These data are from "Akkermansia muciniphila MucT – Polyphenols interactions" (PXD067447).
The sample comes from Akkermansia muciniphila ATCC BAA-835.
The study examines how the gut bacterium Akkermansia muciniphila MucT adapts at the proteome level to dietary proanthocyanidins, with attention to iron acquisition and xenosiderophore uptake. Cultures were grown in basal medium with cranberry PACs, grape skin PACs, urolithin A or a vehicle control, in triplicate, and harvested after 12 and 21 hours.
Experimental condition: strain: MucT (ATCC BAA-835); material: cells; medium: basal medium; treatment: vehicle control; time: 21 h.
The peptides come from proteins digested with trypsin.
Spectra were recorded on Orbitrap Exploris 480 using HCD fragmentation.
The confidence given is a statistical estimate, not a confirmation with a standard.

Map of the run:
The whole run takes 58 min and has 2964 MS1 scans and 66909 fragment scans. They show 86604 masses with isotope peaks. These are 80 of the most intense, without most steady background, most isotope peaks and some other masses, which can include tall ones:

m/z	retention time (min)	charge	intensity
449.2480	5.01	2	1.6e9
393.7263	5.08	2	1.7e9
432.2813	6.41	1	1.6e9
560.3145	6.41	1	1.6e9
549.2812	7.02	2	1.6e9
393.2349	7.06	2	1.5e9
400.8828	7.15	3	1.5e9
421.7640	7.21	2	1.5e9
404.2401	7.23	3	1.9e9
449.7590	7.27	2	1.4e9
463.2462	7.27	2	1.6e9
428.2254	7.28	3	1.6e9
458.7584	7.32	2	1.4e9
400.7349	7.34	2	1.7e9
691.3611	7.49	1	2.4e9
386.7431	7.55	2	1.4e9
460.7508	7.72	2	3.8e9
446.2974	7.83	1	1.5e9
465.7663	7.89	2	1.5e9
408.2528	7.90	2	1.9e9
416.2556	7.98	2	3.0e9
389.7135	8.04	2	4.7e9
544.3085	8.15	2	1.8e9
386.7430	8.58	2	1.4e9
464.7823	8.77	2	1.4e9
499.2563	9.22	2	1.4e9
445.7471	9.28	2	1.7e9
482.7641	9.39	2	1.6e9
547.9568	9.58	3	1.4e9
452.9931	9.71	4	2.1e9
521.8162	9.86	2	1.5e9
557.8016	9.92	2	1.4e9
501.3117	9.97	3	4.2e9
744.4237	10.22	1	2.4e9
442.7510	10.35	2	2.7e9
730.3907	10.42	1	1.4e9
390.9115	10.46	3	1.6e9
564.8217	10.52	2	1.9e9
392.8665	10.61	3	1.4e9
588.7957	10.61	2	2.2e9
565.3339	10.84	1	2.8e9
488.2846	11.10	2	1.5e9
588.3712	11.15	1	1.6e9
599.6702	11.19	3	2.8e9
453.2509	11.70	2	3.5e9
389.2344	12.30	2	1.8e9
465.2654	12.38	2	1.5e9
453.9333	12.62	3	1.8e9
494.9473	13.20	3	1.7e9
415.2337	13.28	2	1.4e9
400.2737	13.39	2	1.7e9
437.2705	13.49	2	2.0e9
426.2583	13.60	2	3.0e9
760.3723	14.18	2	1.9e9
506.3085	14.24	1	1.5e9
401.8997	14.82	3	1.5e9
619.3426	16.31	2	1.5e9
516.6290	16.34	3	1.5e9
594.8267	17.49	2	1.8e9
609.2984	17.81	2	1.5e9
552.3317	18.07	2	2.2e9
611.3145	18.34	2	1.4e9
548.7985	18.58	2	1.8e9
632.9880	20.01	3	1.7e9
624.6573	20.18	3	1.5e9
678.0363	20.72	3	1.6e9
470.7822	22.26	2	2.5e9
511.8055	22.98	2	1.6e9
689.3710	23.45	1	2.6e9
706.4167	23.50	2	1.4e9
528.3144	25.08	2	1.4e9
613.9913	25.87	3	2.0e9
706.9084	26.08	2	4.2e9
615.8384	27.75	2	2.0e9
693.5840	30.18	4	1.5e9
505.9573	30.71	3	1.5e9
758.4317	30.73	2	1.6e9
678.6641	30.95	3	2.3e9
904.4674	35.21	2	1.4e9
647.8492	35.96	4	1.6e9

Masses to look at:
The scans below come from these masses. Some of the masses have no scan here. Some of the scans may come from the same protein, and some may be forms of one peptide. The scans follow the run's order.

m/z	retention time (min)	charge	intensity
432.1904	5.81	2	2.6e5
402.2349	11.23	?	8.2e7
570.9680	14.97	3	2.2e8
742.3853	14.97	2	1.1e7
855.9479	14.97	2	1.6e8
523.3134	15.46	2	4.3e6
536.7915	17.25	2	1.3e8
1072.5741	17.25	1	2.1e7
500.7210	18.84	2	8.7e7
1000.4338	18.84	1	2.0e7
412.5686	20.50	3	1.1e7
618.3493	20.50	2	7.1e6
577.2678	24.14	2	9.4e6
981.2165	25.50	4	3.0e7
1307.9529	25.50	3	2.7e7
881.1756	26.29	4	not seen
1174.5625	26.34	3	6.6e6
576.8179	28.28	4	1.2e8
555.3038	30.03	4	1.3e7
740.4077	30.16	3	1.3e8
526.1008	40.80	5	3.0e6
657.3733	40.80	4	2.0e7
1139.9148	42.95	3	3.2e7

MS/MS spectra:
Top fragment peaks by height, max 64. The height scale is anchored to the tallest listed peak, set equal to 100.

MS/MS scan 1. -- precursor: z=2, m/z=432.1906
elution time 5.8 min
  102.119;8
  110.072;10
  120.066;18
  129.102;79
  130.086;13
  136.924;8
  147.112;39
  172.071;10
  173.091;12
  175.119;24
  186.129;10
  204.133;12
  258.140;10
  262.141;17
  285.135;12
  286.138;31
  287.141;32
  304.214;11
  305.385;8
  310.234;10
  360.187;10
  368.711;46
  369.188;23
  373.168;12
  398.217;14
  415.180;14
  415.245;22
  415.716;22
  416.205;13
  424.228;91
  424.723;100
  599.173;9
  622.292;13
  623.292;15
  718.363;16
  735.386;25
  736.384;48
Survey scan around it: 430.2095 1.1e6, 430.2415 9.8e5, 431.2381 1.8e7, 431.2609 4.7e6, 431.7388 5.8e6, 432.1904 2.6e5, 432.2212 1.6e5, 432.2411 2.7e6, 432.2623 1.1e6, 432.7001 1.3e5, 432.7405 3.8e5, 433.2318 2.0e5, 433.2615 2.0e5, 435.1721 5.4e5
Labelled peaks: none made
Plausible peptides: none found

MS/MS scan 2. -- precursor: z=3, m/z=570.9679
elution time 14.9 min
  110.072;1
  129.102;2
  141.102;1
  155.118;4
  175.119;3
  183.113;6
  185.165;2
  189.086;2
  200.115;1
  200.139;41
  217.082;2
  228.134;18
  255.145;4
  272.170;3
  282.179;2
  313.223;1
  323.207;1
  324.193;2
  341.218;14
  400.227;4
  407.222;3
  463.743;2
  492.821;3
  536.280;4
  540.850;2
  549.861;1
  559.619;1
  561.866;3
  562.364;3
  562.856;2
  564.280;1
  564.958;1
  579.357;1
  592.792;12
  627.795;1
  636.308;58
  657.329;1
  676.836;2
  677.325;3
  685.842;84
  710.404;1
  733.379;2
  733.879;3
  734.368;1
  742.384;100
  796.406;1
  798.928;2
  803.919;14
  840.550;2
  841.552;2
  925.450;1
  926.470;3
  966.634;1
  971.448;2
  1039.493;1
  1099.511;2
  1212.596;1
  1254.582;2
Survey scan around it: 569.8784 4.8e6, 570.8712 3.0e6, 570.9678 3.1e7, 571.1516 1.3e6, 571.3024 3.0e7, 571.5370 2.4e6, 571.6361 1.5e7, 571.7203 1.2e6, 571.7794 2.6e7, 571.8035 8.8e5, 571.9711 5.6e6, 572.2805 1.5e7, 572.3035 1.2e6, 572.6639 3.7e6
Labelled peaks: 175.119: y1 +R, 272.170: y2 +P, 400.227: y3 +Q, 657.329: y5 +QE, 407.222: y6^2 +R, 564.280: y9^2 +ANE, 592.792: y10^2 +G, 636.308: y11^2 +S, 685.842: y12^2 +V, 742.384: y13^2 +L, 798.928: y14^2 +L, 228.134: b2 +NL, 341.218: b3 +L, 255.145: y2-NH3, 796.406: y6-NH3, 925.450: y7-NH3, 1039.493: y8-NH3, 1254.582: y11-NH3, 627.795: y11-NH3^2, 676.836: y12-H2O^2, 677.325: y12-NH3^2, 733.379: y13-H2O^2, 323.207: b3-H2O, 324.193: b3-NH3, 200.139: a2, 313.223: a3
Plausible peptides: {"NLLVSGANERQEQPR": "very high"}

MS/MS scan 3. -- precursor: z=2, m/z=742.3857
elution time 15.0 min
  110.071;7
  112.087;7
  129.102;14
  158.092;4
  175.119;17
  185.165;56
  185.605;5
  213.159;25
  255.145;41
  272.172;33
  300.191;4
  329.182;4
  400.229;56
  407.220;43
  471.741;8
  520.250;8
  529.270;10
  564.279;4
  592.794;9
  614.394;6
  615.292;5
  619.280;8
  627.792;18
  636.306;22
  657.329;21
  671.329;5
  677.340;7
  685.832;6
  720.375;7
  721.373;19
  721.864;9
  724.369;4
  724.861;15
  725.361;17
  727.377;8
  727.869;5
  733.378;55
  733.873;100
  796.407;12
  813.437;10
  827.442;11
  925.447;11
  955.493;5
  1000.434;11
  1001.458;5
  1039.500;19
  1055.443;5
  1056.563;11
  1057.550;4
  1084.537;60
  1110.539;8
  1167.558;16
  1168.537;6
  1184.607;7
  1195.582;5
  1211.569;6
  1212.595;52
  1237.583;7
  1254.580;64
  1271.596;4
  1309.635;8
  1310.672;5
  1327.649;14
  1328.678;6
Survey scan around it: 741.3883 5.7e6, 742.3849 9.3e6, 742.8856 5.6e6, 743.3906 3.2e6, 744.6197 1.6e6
Against scan 2, the neutral mass is about 227.13 Da lighter. The two peak together, so the shorter may have broken off the longer in the ion source. Recurring here: that scan's y1, y2, y3, y5, y6^2, y9^2, y10^2 and y11^2.
Labelled peaks: 175.119: y1 +R, 272.172: y2 +P, 400.229: y3 +Q, 529.270: y4 +E, 657.329: y5 +Q, 813.437: y6 +R, 407.220: y6^2, 471.741: y7^2 +E, 564.279: y9^2 +AN, 592.794: y10^2 +G, 1271.596: y11 +S, 636.306: y11^2, 213.159: b2 +LV, 300.191: b3 +S, 671.329: b7, 827.442: b8 +R, 955.493: b9 +Q, 1084.537: b10 +E, 1212.595: b11 +Q, 1309.635: b12 +P, 158.092: y1-NH3, 255.145: y2-NH3, 796.407: y6-NH3, 925.447: y7-NH3, 1039.500: y8-NH3, 520.250: y8-NH3^2, 1110.539: y9-NH3, 1167.558: y10-NH3, 1254.580: y11-NH3, 627.792: y11-NH3^2, 1195.582: b11-NH3, 185.165: a2, 1184.607: a11, 733.378: p-H2O^2, 733.873: p-NH3^2, 112.087: immonium R-NH3
Plausible peptides: {"LVSGANERQEQPR": "very high"}

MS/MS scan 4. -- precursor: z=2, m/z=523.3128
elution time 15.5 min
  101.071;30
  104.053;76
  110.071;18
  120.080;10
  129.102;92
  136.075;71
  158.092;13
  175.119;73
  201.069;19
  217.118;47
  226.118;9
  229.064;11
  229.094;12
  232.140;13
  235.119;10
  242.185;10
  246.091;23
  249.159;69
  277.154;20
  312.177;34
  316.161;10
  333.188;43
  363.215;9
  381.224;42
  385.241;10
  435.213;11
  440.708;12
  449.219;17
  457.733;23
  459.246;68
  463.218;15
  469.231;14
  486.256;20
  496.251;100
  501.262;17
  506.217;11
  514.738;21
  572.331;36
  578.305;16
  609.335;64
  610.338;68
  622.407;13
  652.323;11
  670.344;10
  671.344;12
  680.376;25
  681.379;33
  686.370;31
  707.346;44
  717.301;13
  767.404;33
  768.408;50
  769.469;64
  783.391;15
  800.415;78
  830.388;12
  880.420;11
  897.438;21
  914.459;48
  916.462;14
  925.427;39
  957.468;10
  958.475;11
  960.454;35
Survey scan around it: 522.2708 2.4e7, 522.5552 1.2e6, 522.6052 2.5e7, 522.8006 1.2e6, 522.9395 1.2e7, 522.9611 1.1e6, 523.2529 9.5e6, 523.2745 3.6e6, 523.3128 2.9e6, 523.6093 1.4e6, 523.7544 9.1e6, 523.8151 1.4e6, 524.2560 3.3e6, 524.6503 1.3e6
Labelled peaks: 381.224: y3 +PHK, 622.407: y5 +LK, 769.469: y6 +F, 385.241: y6^2, 277.154: b2 +YI, 129.102: y1-H2O, 363.215: y3-H2O, 249.159: a2, 110.071: immonium H, 120.080: immonium F, 136.075: immonium Y
Plausible peptides: {"YIFLKPHK": "high"}
Probable co-eluting peptide: IKEDPSQSALYTGR (3+), giving 175.119: y1, 232.140: y2, 242.185: b2, 333.188: y3, 486.256: b4, 496.251: y4, 609.335: y5, 670.344: b6, 680.376: y6, 767.404: y7

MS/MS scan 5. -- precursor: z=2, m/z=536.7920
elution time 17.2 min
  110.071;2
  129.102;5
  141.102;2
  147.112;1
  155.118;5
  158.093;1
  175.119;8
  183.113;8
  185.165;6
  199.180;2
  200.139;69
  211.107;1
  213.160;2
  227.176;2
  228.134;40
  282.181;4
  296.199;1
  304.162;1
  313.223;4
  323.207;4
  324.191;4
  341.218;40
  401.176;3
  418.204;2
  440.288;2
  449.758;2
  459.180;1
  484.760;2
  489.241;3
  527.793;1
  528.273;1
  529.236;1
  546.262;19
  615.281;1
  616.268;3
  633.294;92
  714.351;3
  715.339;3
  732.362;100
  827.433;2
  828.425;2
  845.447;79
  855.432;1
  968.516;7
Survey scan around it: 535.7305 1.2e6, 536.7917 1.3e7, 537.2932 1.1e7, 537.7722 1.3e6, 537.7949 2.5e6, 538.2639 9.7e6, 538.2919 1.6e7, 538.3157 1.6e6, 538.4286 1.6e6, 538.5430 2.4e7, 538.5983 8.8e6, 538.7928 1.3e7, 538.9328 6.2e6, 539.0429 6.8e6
Relative to scan 2, this peptide measures about 638.31 Da lighter. Shared peaks include that scan's b2, b3 and y1.
Labelled peaks: 175.119: y1 +R, 304.162: y2 +E, 418.204: y3 +N, 489.241: y4 +A, 546.262: y5 +G, 633.294: y6 +S, 732.362: y7 +V, 845.447: y8 +L, 228.134: b2 +NL, 341.218: b3 +L, 440.288: b4 +V, 158.093: y1-NH3, 401.176: y3-NH3, 529.236: y5-NH3, 615.281: y6-H2O, 616.268: y6-NH3, 714.351: y7-H2O, 715.339: y7-NH3, 827.433: y8-H2O, 828.425: y8-NH3, 211.107: b2-NH3, 323.207: b3-H2O, 324.191: b3-NH3, 200.139: a2, 313.223: a3, 528.273: p-NH3^2, 185.165: internal LV-CO, 199.180: internal LL-CO, 213.160: internal LV, 227.176: internal LL
Plausible peptides: {"NLLVSGANER": "very high"}

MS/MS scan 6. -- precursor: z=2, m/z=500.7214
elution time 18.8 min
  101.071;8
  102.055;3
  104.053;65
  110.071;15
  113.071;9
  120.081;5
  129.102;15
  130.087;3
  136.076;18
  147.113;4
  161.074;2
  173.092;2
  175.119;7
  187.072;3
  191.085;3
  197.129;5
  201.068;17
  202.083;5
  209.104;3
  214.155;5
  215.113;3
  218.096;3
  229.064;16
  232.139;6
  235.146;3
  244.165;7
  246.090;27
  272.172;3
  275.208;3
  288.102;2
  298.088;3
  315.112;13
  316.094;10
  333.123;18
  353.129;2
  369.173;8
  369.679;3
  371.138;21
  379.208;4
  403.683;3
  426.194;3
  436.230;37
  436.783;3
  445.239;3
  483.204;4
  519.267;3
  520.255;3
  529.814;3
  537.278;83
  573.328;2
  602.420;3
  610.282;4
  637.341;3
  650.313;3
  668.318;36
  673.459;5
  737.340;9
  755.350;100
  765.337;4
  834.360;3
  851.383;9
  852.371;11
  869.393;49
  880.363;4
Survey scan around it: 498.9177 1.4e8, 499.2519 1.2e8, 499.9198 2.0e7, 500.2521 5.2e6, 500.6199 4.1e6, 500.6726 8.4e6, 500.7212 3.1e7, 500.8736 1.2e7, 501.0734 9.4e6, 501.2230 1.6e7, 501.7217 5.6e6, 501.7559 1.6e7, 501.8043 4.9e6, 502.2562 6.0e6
Labelled peaks: 175.119: y1 +R, 232.139: y2 +G, 379.208: y3 +F, 436.230: y4 +G, 537.278: y5 +T, 668.318: y6 +M, 755.350: y7 +S, 869.393: y8 +N, 246.090: b2 +MN, 333.123: b3 +S, 215.113: y2-NH3, 519.267: y5-H2O, 520.255: y5-NH3, 650.313: y6-H2O, 737.340: y7-H2O, 369.173: y7-H2O^2, 851.383: y8-H2O, 852.371: y8-NH3, 426.194: y8-H2O^2, 229.064: b2-NH3, 315.112: b3-H2O, 316.094: b3-NH3, 218.096: a2, 202.083: internal NS, 104.053: immonium M, 120.081: immonium F
Plausible peptides: {"MNSMTGFGR": "very high"}

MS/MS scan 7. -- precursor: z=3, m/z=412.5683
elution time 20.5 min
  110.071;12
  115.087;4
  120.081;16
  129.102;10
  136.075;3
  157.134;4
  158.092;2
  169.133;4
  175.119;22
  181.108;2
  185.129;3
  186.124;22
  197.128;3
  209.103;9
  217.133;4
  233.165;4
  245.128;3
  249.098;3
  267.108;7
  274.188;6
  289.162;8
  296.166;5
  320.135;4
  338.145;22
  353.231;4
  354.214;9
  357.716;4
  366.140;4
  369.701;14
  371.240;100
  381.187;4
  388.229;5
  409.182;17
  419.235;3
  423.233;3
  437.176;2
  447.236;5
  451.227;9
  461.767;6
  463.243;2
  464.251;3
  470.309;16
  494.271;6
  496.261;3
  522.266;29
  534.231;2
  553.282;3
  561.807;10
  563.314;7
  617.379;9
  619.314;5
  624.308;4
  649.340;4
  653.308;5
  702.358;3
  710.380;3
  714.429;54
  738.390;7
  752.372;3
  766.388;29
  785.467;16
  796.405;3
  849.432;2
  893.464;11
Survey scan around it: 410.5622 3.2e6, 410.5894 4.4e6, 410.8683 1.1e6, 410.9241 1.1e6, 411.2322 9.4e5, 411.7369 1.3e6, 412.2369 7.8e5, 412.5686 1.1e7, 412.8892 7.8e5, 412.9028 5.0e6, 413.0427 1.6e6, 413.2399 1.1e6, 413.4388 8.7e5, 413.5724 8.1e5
Labelled peaks: 175.119: y1 +R, 274.188: y2 +V, 371.240: y3 +P, 186.124: y3^2, 470.309: y4 +V, 617.379: y5 +F, 714.429: y6 +P, 357.716: y6^2, 785.467: y7 +A, 461.767: y8^2 +H, 561.807: y10^2 +AE, 185.129: b2 +IA, 451.227: b4 +EH, 522.266: b5 +A, 619.314: b6 +P, 766.388: b7 +F, 158.092: y1-NH3, 353.231: y3-H2O, 354.214: y3-NH3, 157.134: a2, 423.233: a4, 494.271: a5, 738.390: a7, 169.133: internal VP-CO, 181.108: internal HA-CO, 197.128: internal VP, 209.103: internal HA, 217.133: internal PF-CO, 245.128: internal PF, 249.098: internal EH-H2O, 267.108: internal EH, 320.135: internal AEH-H2O, 338.145: internal AEH, 409.182: internal AEHA, 110.071: immonium H, 120.081: immonium F
Plausible peptides: {"IAEHAPFVPVR": "very high"}

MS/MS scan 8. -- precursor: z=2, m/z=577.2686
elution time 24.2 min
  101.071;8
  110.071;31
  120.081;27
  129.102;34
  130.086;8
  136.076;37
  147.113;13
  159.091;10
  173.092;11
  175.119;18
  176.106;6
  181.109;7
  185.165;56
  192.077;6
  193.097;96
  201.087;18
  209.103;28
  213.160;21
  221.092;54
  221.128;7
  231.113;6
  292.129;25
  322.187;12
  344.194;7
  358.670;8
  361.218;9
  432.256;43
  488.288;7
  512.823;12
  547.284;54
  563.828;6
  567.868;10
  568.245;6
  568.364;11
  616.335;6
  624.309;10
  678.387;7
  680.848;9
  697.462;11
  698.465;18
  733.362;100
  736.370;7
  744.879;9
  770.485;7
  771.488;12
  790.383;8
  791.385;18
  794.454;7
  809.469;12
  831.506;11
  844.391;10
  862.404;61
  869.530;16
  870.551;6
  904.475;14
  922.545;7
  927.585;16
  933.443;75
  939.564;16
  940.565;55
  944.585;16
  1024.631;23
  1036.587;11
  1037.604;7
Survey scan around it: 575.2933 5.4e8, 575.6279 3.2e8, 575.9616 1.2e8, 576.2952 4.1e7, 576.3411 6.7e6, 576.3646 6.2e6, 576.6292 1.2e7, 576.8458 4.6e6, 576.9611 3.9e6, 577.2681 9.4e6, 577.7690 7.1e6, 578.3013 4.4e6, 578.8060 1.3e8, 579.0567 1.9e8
Labelled peaks: 175.119: y1 +R, 361.218: y3 +SV, 432.256: y4 +A, 547.284: y5 +D, 733.362: y6 +W, 862.404: y7 +E, 933.443: y8 +A, 221.092: b2 +GY, 292.129: b3 +A, 344.194: y3-NH3, 358.670: y6-NH3^2, 844.391: y7-H2O, 193.097: a2, 173.092: internal AE-CO, 201.087: internal AE, 136.076: immonium Y, 159.091: immonium W
Plausible peptides: {"GYAEWDASVR": "very high"}

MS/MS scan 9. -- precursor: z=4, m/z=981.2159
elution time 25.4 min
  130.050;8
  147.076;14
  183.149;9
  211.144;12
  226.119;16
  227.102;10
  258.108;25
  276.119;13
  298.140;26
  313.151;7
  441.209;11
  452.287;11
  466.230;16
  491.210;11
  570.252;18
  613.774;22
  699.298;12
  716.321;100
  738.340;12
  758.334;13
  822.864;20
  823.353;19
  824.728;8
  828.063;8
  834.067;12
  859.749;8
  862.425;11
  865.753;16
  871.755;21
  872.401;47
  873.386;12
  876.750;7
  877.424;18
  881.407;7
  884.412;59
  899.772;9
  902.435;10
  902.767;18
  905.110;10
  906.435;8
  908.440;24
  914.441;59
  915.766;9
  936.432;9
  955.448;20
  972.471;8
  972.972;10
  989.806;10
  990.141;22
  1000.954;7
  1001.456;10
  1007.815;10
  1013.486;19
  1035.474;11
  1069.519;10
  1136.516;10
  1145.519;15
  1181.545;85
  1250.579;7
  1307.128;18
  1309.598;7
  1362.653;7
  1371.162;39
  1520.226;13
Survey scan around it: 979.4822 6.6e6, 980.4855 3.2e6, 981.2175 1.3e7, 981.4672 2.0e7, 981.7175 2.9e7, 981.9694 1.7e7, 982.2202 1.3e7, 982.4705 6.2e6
Labelled peaks: 147.076: y1 +Q, 276.119: y2 +E, 491.210: y4 +SQ, 716.321: y6 +PQ, 884.412: y8 +PA, 955.448: y9 +A, 1181.545: y11 +PE, 1309.598: y12 +Q, 613.774: b10^2, 758.334: b13^2 +SMA, 936.432: b16^2 +EVK, 1000.954: b17^2 +E, 1145.519: b20^2 +TST, 1250.579: b22^2 +PL, 834.067: b22^3, 1307.128: b23^2 +L, 871.755: b23^3, 1371.162: b24^2 +Q, 914.441: b24^3, 989.806: b26^3 +PE, 1013.486: b27^3 +A, 1069.519: b29^3 +PA, 130.050: y1-NH3, 258.108: y2-H2O, 699.298: y6-NH3, 1136.516: b20-H2O^2, 1362.653: b24-NH3^2, 183.149: internal PL-CO, 211.144: internal PL, 226.119: internal QP, 227.102: internal PE, 298.140: internal PEA, 313.151: internal PQS, 441.209: internal PQSQ, 452.287: internal PLLQ, 466.230: internal PEAPA, 570.252: internal PQSQE, 990.141: b26^3 isotope, 1001.456: b17^2 isotope
Plausible peptides: {"EDRAPREEQDSMAEVKETSTPLLQPEAPAPQSQEQ": "high"}

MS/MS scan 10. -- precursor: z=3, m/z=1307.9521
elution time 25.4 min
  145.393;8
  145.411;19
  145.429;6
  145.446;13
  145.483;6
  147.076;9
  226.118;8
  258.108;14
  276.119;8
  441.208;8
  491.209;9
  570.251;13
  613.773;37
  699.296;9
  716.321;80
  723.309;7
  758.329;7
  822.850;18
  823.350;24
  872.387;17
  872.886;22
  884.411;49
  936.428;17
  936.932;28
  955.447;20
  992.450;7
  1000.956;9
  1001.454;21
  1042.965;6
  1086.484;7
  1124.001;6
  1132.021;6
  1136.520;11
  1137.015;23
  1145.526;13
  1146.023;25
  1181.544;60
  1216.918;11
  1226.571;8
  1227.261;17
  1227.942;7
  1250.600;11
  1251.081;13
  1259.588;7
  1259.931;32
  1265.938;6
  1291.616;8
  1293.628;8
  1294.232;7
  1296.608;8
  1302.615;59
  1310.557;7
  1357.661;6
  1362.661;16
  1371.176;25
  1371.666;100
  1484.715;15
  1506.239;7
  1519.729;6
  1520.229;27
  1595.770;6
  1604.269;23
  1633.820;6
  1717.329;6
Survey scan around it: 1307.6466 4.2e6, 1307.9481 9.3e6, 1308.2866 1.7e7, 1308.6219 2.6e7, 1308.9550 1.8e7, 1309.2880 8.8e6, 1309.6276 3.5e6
Same neutral mass as scan 9, at another charge and at about the same time. Shared peaks include scan 9's b20^2, y1, y2, y4, y6, y8, y9 and y11.
Labelled peaks: 147.076: y1 +Q, 276.119: y2 +E, 491.209: y4 +SQ, 716.321: y6 +PQ, 884.411: y8 +PA, 955.447: y9 +A, 1181.544: y11 +PE, 613.773: b10^2, 758.329: b13^2 +SMA, 822.850: b14^2 +E, 872.387: b15^2 +V, 936.428: b16^2 +K, 1000.956: b17^2 +E, 1145.526: b20^2 +TST, 1519.729: b27^2, 258.108: y2-H2O, 699.296: y6-NH3, 1042.965: b18-NH3^2, 1086.484: b19-NH3^2, 1136.520: b20-H2O^2, 226.118: internal QP, 441.208: internal PQSQ, 570.251: internal PQSQE, 823.350: b14^2 isotope, 872.886: b15^2 isotope, 936.932: b16^2 isotope, 1137.015: b20-H2O^2 isotope, 1146.023: b20^2 isotope
Plausible peptides: {"EDRAPREEQDSMAEVKETSTPLLQPEAPAPQSQEQ": "high"}

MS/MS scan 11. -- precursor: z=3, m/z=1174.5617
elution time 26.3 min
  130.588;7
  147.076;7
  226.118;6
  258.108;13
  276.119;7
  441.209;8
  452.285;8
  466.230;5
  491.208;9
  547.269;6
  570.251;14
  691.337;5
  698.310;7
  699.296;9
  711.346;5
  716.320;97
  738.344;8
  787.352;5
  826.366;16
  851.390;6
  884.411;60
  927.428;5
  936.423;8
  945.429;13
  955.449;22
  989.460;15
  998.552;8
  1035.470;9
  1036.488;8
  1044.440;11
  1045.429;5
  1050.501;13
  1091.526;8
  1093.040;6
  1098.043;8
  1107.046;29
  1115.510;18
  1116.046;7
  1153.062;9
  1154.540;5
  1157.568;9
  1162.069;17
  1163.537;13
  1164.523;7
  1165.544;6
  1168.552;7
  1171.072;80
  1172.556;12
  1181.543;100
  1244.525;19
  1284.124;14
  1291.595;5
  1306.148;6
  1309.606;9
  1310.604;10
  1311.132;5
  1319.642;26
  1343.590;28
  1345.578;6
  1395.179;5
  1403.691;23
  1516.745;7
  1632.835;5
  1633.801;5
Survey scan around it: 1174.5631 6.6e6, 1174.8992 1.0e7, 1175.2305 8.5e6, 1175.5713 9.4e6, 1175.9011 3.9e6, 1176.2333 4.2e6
Against scan 10, this peptide measures about 400.17 Da lighter. Recurring here: scan 10's y1, y2, y4, y6, y8, y9 and y11. Moved by the same mass, divided by the ion's charge: scan 10's b20^2 to 945.429 (b17^2 here), b27^2 to 1319.642 (b24^2 here).
Labelled peaks: 147.076: y1 +Q, 276.119: y2 +E, 491.208: y4 +SQ, 716.320: y6 +PQ, 787.352: y7 +A, 884.411: y8 +P, 955.449: y9 +A, 1181.543: y11 +PE, 1309.606: y12 +Q, 1632.835: y15 +PLL, 711.346: b6, 826.366: b7 +D, 1044.440: b9 +SM, 1244.525: b11 +AE, 1343.590: b12 +V, 851.390: b15^2 +KET, 945.429: b17^2 +ST, 1050.501: b19^2 +PL, 1107.046: b20^2 +L, 1171.072: b21^2 +Q, 1284.124: b23^2 +PE, 1319.642: b24^2 +A, 1403.691: b26^2 +PA, 258.108: y2-H2O, 698.310: y6-H2O, 699.296: y6-NH3, 1163.537: y11-H2O, 1164.523: y11-NH3, 1291.595: y12-H2O, 936.423: b17-H2O^2, 1098.043: b20-H2O^2, 1162.069: b21-H2O^2, 1311.132: b24-NH3^2, 1395.179: b26-NH3^2, 1168.552: p-H2O^3, 226.118: internal QP, 441.209: internal PQSQ, 452.285: internal PLLQ, 466.230: internal PEAPA, 570.251: internal PQSQE, 1310.604: y12 isotope
Plausible peptides: {"APREEQDSMAEVKETSTPLLQPEAPAPQSQEQ": "very high"}

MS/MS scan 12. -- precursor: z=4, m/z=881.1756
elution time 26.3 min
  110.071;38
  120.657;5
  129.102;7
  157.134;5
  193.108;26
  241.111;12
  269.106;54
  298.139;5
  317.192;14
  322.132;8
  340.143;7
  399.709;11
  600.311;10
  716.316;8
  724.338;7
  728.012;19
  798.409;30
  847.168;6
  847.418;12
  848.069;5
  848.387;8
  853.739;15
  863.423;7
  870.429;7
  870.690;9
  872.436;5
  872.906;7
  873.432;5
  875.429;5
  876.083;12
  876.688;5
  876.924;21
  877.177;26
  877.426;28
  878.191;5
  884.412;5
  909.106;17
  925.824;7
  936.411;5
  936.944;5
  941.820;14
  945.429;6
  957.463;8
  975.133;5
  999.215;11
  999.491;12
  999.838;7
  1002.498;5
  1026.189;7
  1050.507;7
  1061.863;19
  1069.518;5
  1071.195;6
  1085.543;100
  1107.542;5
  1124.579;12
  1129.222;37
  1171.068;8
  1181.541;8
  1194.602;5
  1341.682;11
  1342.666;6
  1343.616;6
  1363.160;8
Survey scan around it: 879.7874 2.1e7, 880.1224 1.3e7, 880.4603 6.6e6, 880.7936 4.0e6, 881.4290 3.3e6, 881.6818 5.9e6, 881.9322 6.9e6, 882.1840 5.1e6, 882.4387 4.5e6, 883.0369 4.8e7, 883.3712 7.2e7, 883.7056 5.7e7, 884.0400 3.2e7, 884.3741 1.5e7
The same neutral mass as scan 11, in a different charge state and at about the same time. The peaks in common include that scan's b17^2, b19^2, b21^2, y6, y8 and y11.
Labelled peaks: 716.316: y6, 884.412: y8 +PA, 1181.541: y11 +PEA, 945.429: b17^2, 1050.507: b19^2 +PL, 1171.068: b21^2 +LQ, 936.411: b17-H2O^2, 876.924: p-NH3^4, 877.177: p-NH3^4 isotope, 877.426: p-NH3^4 2nd isotope
Plausible peptides: {"APREEQDSMAEVKETSTPLLQPEAPAPQSQEQ": "low"}

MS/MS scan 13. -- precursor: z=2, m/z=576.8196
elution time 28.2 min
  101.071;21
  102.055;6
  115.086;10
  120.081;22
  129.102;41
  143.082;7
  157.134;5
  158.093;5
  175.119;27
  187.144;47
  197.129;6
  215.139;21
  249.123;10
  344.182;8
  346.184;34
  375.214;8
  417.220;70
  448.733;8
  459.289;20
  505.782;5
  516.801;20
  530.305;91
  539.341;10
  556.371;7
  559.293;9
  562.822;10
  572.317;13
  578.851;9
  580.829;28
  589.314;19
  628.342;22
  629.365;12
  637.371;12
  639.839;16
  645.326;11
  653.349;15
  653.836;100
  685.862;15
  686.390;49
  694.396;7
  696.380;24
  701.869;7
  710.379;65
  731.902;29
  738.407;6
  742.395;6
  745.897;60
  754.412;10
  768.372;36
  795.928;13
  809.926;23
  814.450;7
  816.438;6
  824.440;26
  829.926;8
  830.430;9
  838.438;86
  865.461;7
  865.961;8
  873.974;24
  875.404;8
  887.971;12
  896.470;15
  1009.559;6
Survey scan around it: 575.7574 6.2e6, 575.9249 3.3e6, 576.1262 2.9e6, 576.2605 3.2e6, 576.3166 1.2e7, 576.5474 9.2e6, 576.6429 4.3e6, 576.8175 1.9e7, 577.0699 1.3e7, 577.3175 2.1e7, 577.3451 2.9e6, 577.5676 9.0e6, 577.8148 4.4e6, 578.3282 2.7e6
Labelled peaks: 175.119: y1 +R, 653.349: y5, 768.372: y6 +D, 896.470: y7 +K, 448.733: y7^2, 1009.559: y8 +L, 143.082: b2 +AA, 158.093: y1-NH3, 628.342: b6-H2O, 115.086: a2, 120.081: immonium F
Plausible peptides: {"AALKDFISMR with an M+1 precursor": "moderate"}

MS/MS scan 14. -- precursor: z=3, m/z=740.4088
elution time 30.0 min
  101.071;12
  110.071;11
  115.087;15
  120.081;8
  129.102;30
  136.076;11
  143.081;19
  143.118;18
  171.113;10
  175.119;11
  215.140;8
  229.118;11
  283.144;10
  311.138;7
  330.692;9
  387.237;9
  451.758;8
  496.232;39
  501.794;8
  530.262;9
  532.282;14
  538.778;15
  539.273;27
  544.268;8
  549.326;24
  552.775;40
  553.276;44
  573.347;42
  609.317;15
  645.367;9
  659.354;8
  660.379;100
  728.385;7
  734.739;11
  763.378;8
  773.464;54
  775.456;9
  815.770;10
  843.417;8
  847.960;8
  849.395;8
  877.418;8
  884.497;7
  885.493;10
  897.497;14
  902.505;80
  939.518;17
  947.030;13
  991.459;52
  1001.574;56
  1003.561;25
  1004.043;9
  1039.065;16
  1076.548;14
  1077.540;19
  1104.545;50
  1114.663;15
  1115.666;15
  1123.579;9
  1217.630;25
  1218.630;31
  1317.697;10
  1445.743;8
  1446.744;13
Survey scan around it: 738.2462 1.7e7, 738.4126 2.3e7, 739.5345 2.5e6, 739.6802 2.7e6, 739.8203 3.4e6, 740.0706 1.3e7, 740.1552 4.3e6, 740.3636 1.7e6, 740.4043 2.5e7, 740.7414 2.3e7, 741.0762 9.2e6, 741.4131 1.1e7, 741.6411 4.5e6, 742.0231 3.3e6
Labelled peaks: 573.347: y5, 660.379: y6 +S, 330.692: y6^2, 773.464: y7 +I, 387.237: y7^2, 902.505: y8 +E, 451.758: y8^2, 1001.574: y9 +V, 1114.663: y10 +L, 143.081: b2 +AA, 877.418: b8, 991.459: b9 +N, 496.232: b9^2, 1104.545: b10 +I, 552.775: b10^2, 1217.630: b11 +L, 609.317: b11^2, 1445.743: b13 +VE, 129.102: y1-H2O, 884.497: y8-H2O, 544.268: b10-NH3^2, 115.087: a2, 1076.548: a10, 229.118: internal VE, 101.071: immonium Q, 136.076: immonium Y, 553.276: b10^2 isotope, 885.493: y8-H2O isotope, 1115.666: y10 isotope, 1218.630: b11 isotope, 1446.744: b13 isotope
Plausible peptides: {"AAAQTDRYNILVEISGVNRK with an M+1 precursor": "high"}

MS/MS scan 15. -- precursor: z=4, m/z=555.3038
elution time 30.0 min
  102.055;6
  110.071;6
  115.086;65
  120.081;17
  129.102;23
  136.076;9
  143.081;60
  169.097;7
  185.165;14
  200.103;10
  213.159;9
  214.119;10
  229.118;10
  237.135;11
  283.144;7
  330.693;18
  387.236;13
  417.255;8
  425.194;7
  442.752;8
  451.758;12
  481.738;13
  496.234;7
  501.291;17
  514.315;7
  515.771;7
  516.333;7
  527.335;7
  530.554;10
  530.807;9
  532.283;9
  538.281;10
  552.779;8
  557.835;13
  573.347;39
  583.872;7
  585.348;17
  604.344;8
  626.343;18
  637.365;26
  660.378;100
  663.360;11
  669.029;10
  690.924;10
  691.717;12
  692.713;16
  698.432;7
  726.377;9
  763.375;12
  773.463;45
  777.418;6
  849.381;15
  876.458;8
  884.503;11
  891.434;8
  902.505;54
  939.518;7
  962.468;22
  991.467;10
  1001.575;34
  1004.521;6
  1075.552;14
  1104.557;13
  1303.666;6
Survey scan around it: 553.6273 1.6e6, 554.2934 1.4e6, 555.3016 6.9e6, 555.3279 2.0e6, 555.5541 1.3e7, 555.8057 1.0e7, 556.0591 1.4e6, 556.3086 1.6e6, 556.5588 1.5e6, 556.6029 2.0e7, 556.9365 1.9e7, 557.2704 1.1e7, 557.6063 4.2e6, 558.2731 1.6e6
Labelled peaks: 417.255: y3 +NRK, 573.347: y5 +GV, 660.378: y6 +S, 330.693: y6^2, 773.463: y7 +I, 387.236: y7^2, 902.505: y8 +E, 451.758: y8^2, 1001.575: y9 +V, 501.291: y9^2, 557.835: y10^2 +L, 626.343: y16^3, 669.029: y17^3 +Q, 692.713: y18^3 +A, 143.081: b2 +AA, 214.119: b3 +A, 991.467: b9, 496.234: b9^2, 552.779: b10^2 +I, 129.102: y1-H2O, 884.503: y8-H2O, 442.752: y8-H2O^2, 115.086: a2, 185.165: internal LV-CO, 200.103: internal AQ, 213.159: internal LV, 229.118: internal VE, 102.055: immonium E, 136.076: immonium Y
Plausible peptides: {"AAAQTDRYNILVEISGVNRK": "very high"}

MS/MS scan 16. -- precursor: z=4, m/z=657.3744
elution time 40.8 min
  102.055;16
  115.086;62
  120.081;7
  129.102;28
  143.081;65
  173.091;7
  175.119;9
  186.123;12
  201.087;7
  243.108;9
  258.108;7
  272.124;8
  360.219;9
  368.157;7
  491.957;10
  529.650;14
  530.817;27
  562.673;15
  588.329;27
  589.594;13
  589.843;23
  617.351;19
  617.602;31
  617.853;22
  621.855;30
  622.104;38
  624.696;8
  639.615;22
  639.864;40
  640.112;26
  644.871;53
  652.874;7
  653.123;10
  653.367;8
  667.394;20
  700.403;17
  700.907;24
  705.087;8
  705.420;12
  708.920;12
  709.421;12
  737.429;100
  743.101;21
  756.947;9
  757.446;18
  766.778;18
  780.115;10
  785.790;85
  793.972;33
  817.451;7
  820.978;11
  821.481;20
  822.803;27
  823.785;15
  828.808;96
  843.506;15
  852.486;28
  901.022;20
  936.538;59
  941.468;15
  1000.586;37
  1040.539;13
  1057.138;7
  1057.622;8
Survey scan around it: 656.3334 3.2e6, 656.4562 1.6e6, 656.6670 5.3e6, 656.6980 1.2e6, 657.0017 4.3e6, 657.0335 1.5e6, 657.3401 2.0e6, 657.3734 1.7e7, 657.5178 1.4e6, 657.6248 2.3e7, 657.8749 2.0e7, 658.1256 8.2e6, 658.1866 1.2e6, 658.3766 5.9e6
Labelled peaks: 175.119: y1 +R, 360.219: y5^2, 530.817: y8^2 +VLE, 588.329: y9^2 +D, 644.871: y10^2 +L, 708.920: y11^2 +K, 737.429: y12^2 +G, 491.957: y12^3, 793.972: y13^2 +L, 529.650: y13^3, 843.506: y14^2 +V, 562.673: y14^3, 901.022: y15^2 +D, 936.538: y16^2 +A, 624.696: y16^3, 1000.586: y17^2 +K, 667.394: y17^3, 705.087: y18^3 +L, 743.101: y19^3 +N, 766.778: y20^3 +A, 785.790: y21^3 +G, 589.594: y21^4, 828.808: y22^3 +E, 621.855: y22^4, 852.486: y23^3 +A, 639.615: y23^4, 143.081: b2 +AA, 272.124: b3 +E, 941.468: b10, 1040.539: b11 +V, 700.403: y11-NH3^2, 115.086: a2, 652.874: p-H2O^4, 173.091: internal AE-CO, 186.123: internal GK, 201.087: internal AE, 243.108: internal GAN, 258.108: internal EQ, 102.055: immonium E, 120.081: immonium F, 589.843: y21^4 isotope, 622.104: y22^4 isotope, 639.864: y23^4 isotope, 640.112: y23^4 2nd isotope, 653.123: p-H2O^4 isotope, 700.907: y11-NH3^2 isotope, 705.420: y18^3 isotope, 709.421: y11^2 isotope
Plausible peptides: {"AAEGANLKADVLGKLDVLEQFRLR": "very high"}

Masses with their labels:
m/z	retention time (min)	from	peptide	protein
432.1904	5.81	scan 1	unknown	-
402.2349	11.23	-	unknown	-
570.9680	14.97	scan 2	NLLVSGANERQEQPR	RNP-1 like RNA-binding protein (B2UQR4)
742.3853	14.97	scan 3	LVSGANERQEQPR	RNP-1 like RNA-binding protein (B2UQR4)
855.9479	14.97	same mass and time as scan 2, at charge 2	NLLVSGANERQEQPR	RNP-1 like RNA-binding protein (B2UQR4)
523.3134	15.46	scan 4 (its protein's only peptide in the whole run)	YIFLKPHK	MscS Mechanosensitive ion channel (B2UN90) (rests on one peptide)
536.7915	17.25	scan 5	NLLVSGANER	RNP-1 like RNA-binding protein (B2UQR4)
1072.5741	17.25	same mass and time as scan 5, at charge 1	NLLVSGANER	RNP-1 like RNA-binding protein (B2UQR4)
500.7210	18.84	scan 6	MNSMTGFGR	YicC family protein (B2UL37)
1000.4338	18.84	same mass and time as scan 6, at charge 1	MNSMTGFGR	YicC family protein (B2UL37)
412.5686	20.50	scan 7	IAEHAPFVPVR	YicC family protein (B2UL37)
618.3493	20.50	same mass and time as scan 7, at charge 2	IAEHAPFVPVR	YicC family protein (B2UL37)
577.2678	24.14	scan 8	GYAEWDASVR	YicC family protein (B2UL37)
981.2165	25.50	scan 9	EDRAPREEQDSMAEVKETSTPLLQPEAPAPQSQEQ	RNP-1 like RNA-binding protein (B2UQR4)
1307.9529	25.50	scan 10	EDRAPREEQDSMAEVKETSTPLLQPEAPAPQSQEQ	RNP-1 like RNA-binding protein (B2UQR4)
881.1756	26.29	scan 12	APREEQDSMAEVKETSTPLLQPEAPAPQSQEQ (uncertain)	RNP-1 like RNA-binding protein (B2UQR4), if the peptide is right
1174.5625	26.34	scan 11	APREEQDSMAEVKETSTPLLQPEAPAPQSQEQ	RNP-1 like RNA-binding protein (B2UQR4)
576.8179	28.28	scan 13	AALKDFISMR with an M+1 precursor (uncertain)	YicC family protein (B2UL37), if the peptide is right
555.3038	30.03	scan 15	AAAQTDRYNILVEISGVNRK	YicC family protein (B2UL37)
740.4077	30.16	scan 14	AAAQTDRYNILVEISGVNRK with an M+1 precursor	YicC family protein (B2UL37)
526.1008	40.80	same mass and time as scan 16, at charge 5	AAEGANLKADVLGKLDVLEQFRLR	YicC family protein (B2UL37)
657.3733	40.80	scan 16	AAEGANLKADVLGKLDVLEQFRLR	YicC family protein (B2UL37)
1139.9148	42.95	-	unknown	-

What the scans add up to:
- Scans 2, 3, 5, 9, 10 and 11: 5 peptides of RNP-1 like RNA-binding protein (Amuc_0967, B2UQR4). These scans cover residues 169-183 and 187-221 of its 221 residues. Scan 12 may belong here too.
- Scans 6, 7, 8, 14, 15 and 16: 5 peptides of YicC family protein (Amuc_1488, B2UL37). These scans cover residues 1-29, 40-49 and 148-182 of its 291 residues. Scan 13 may belong here too.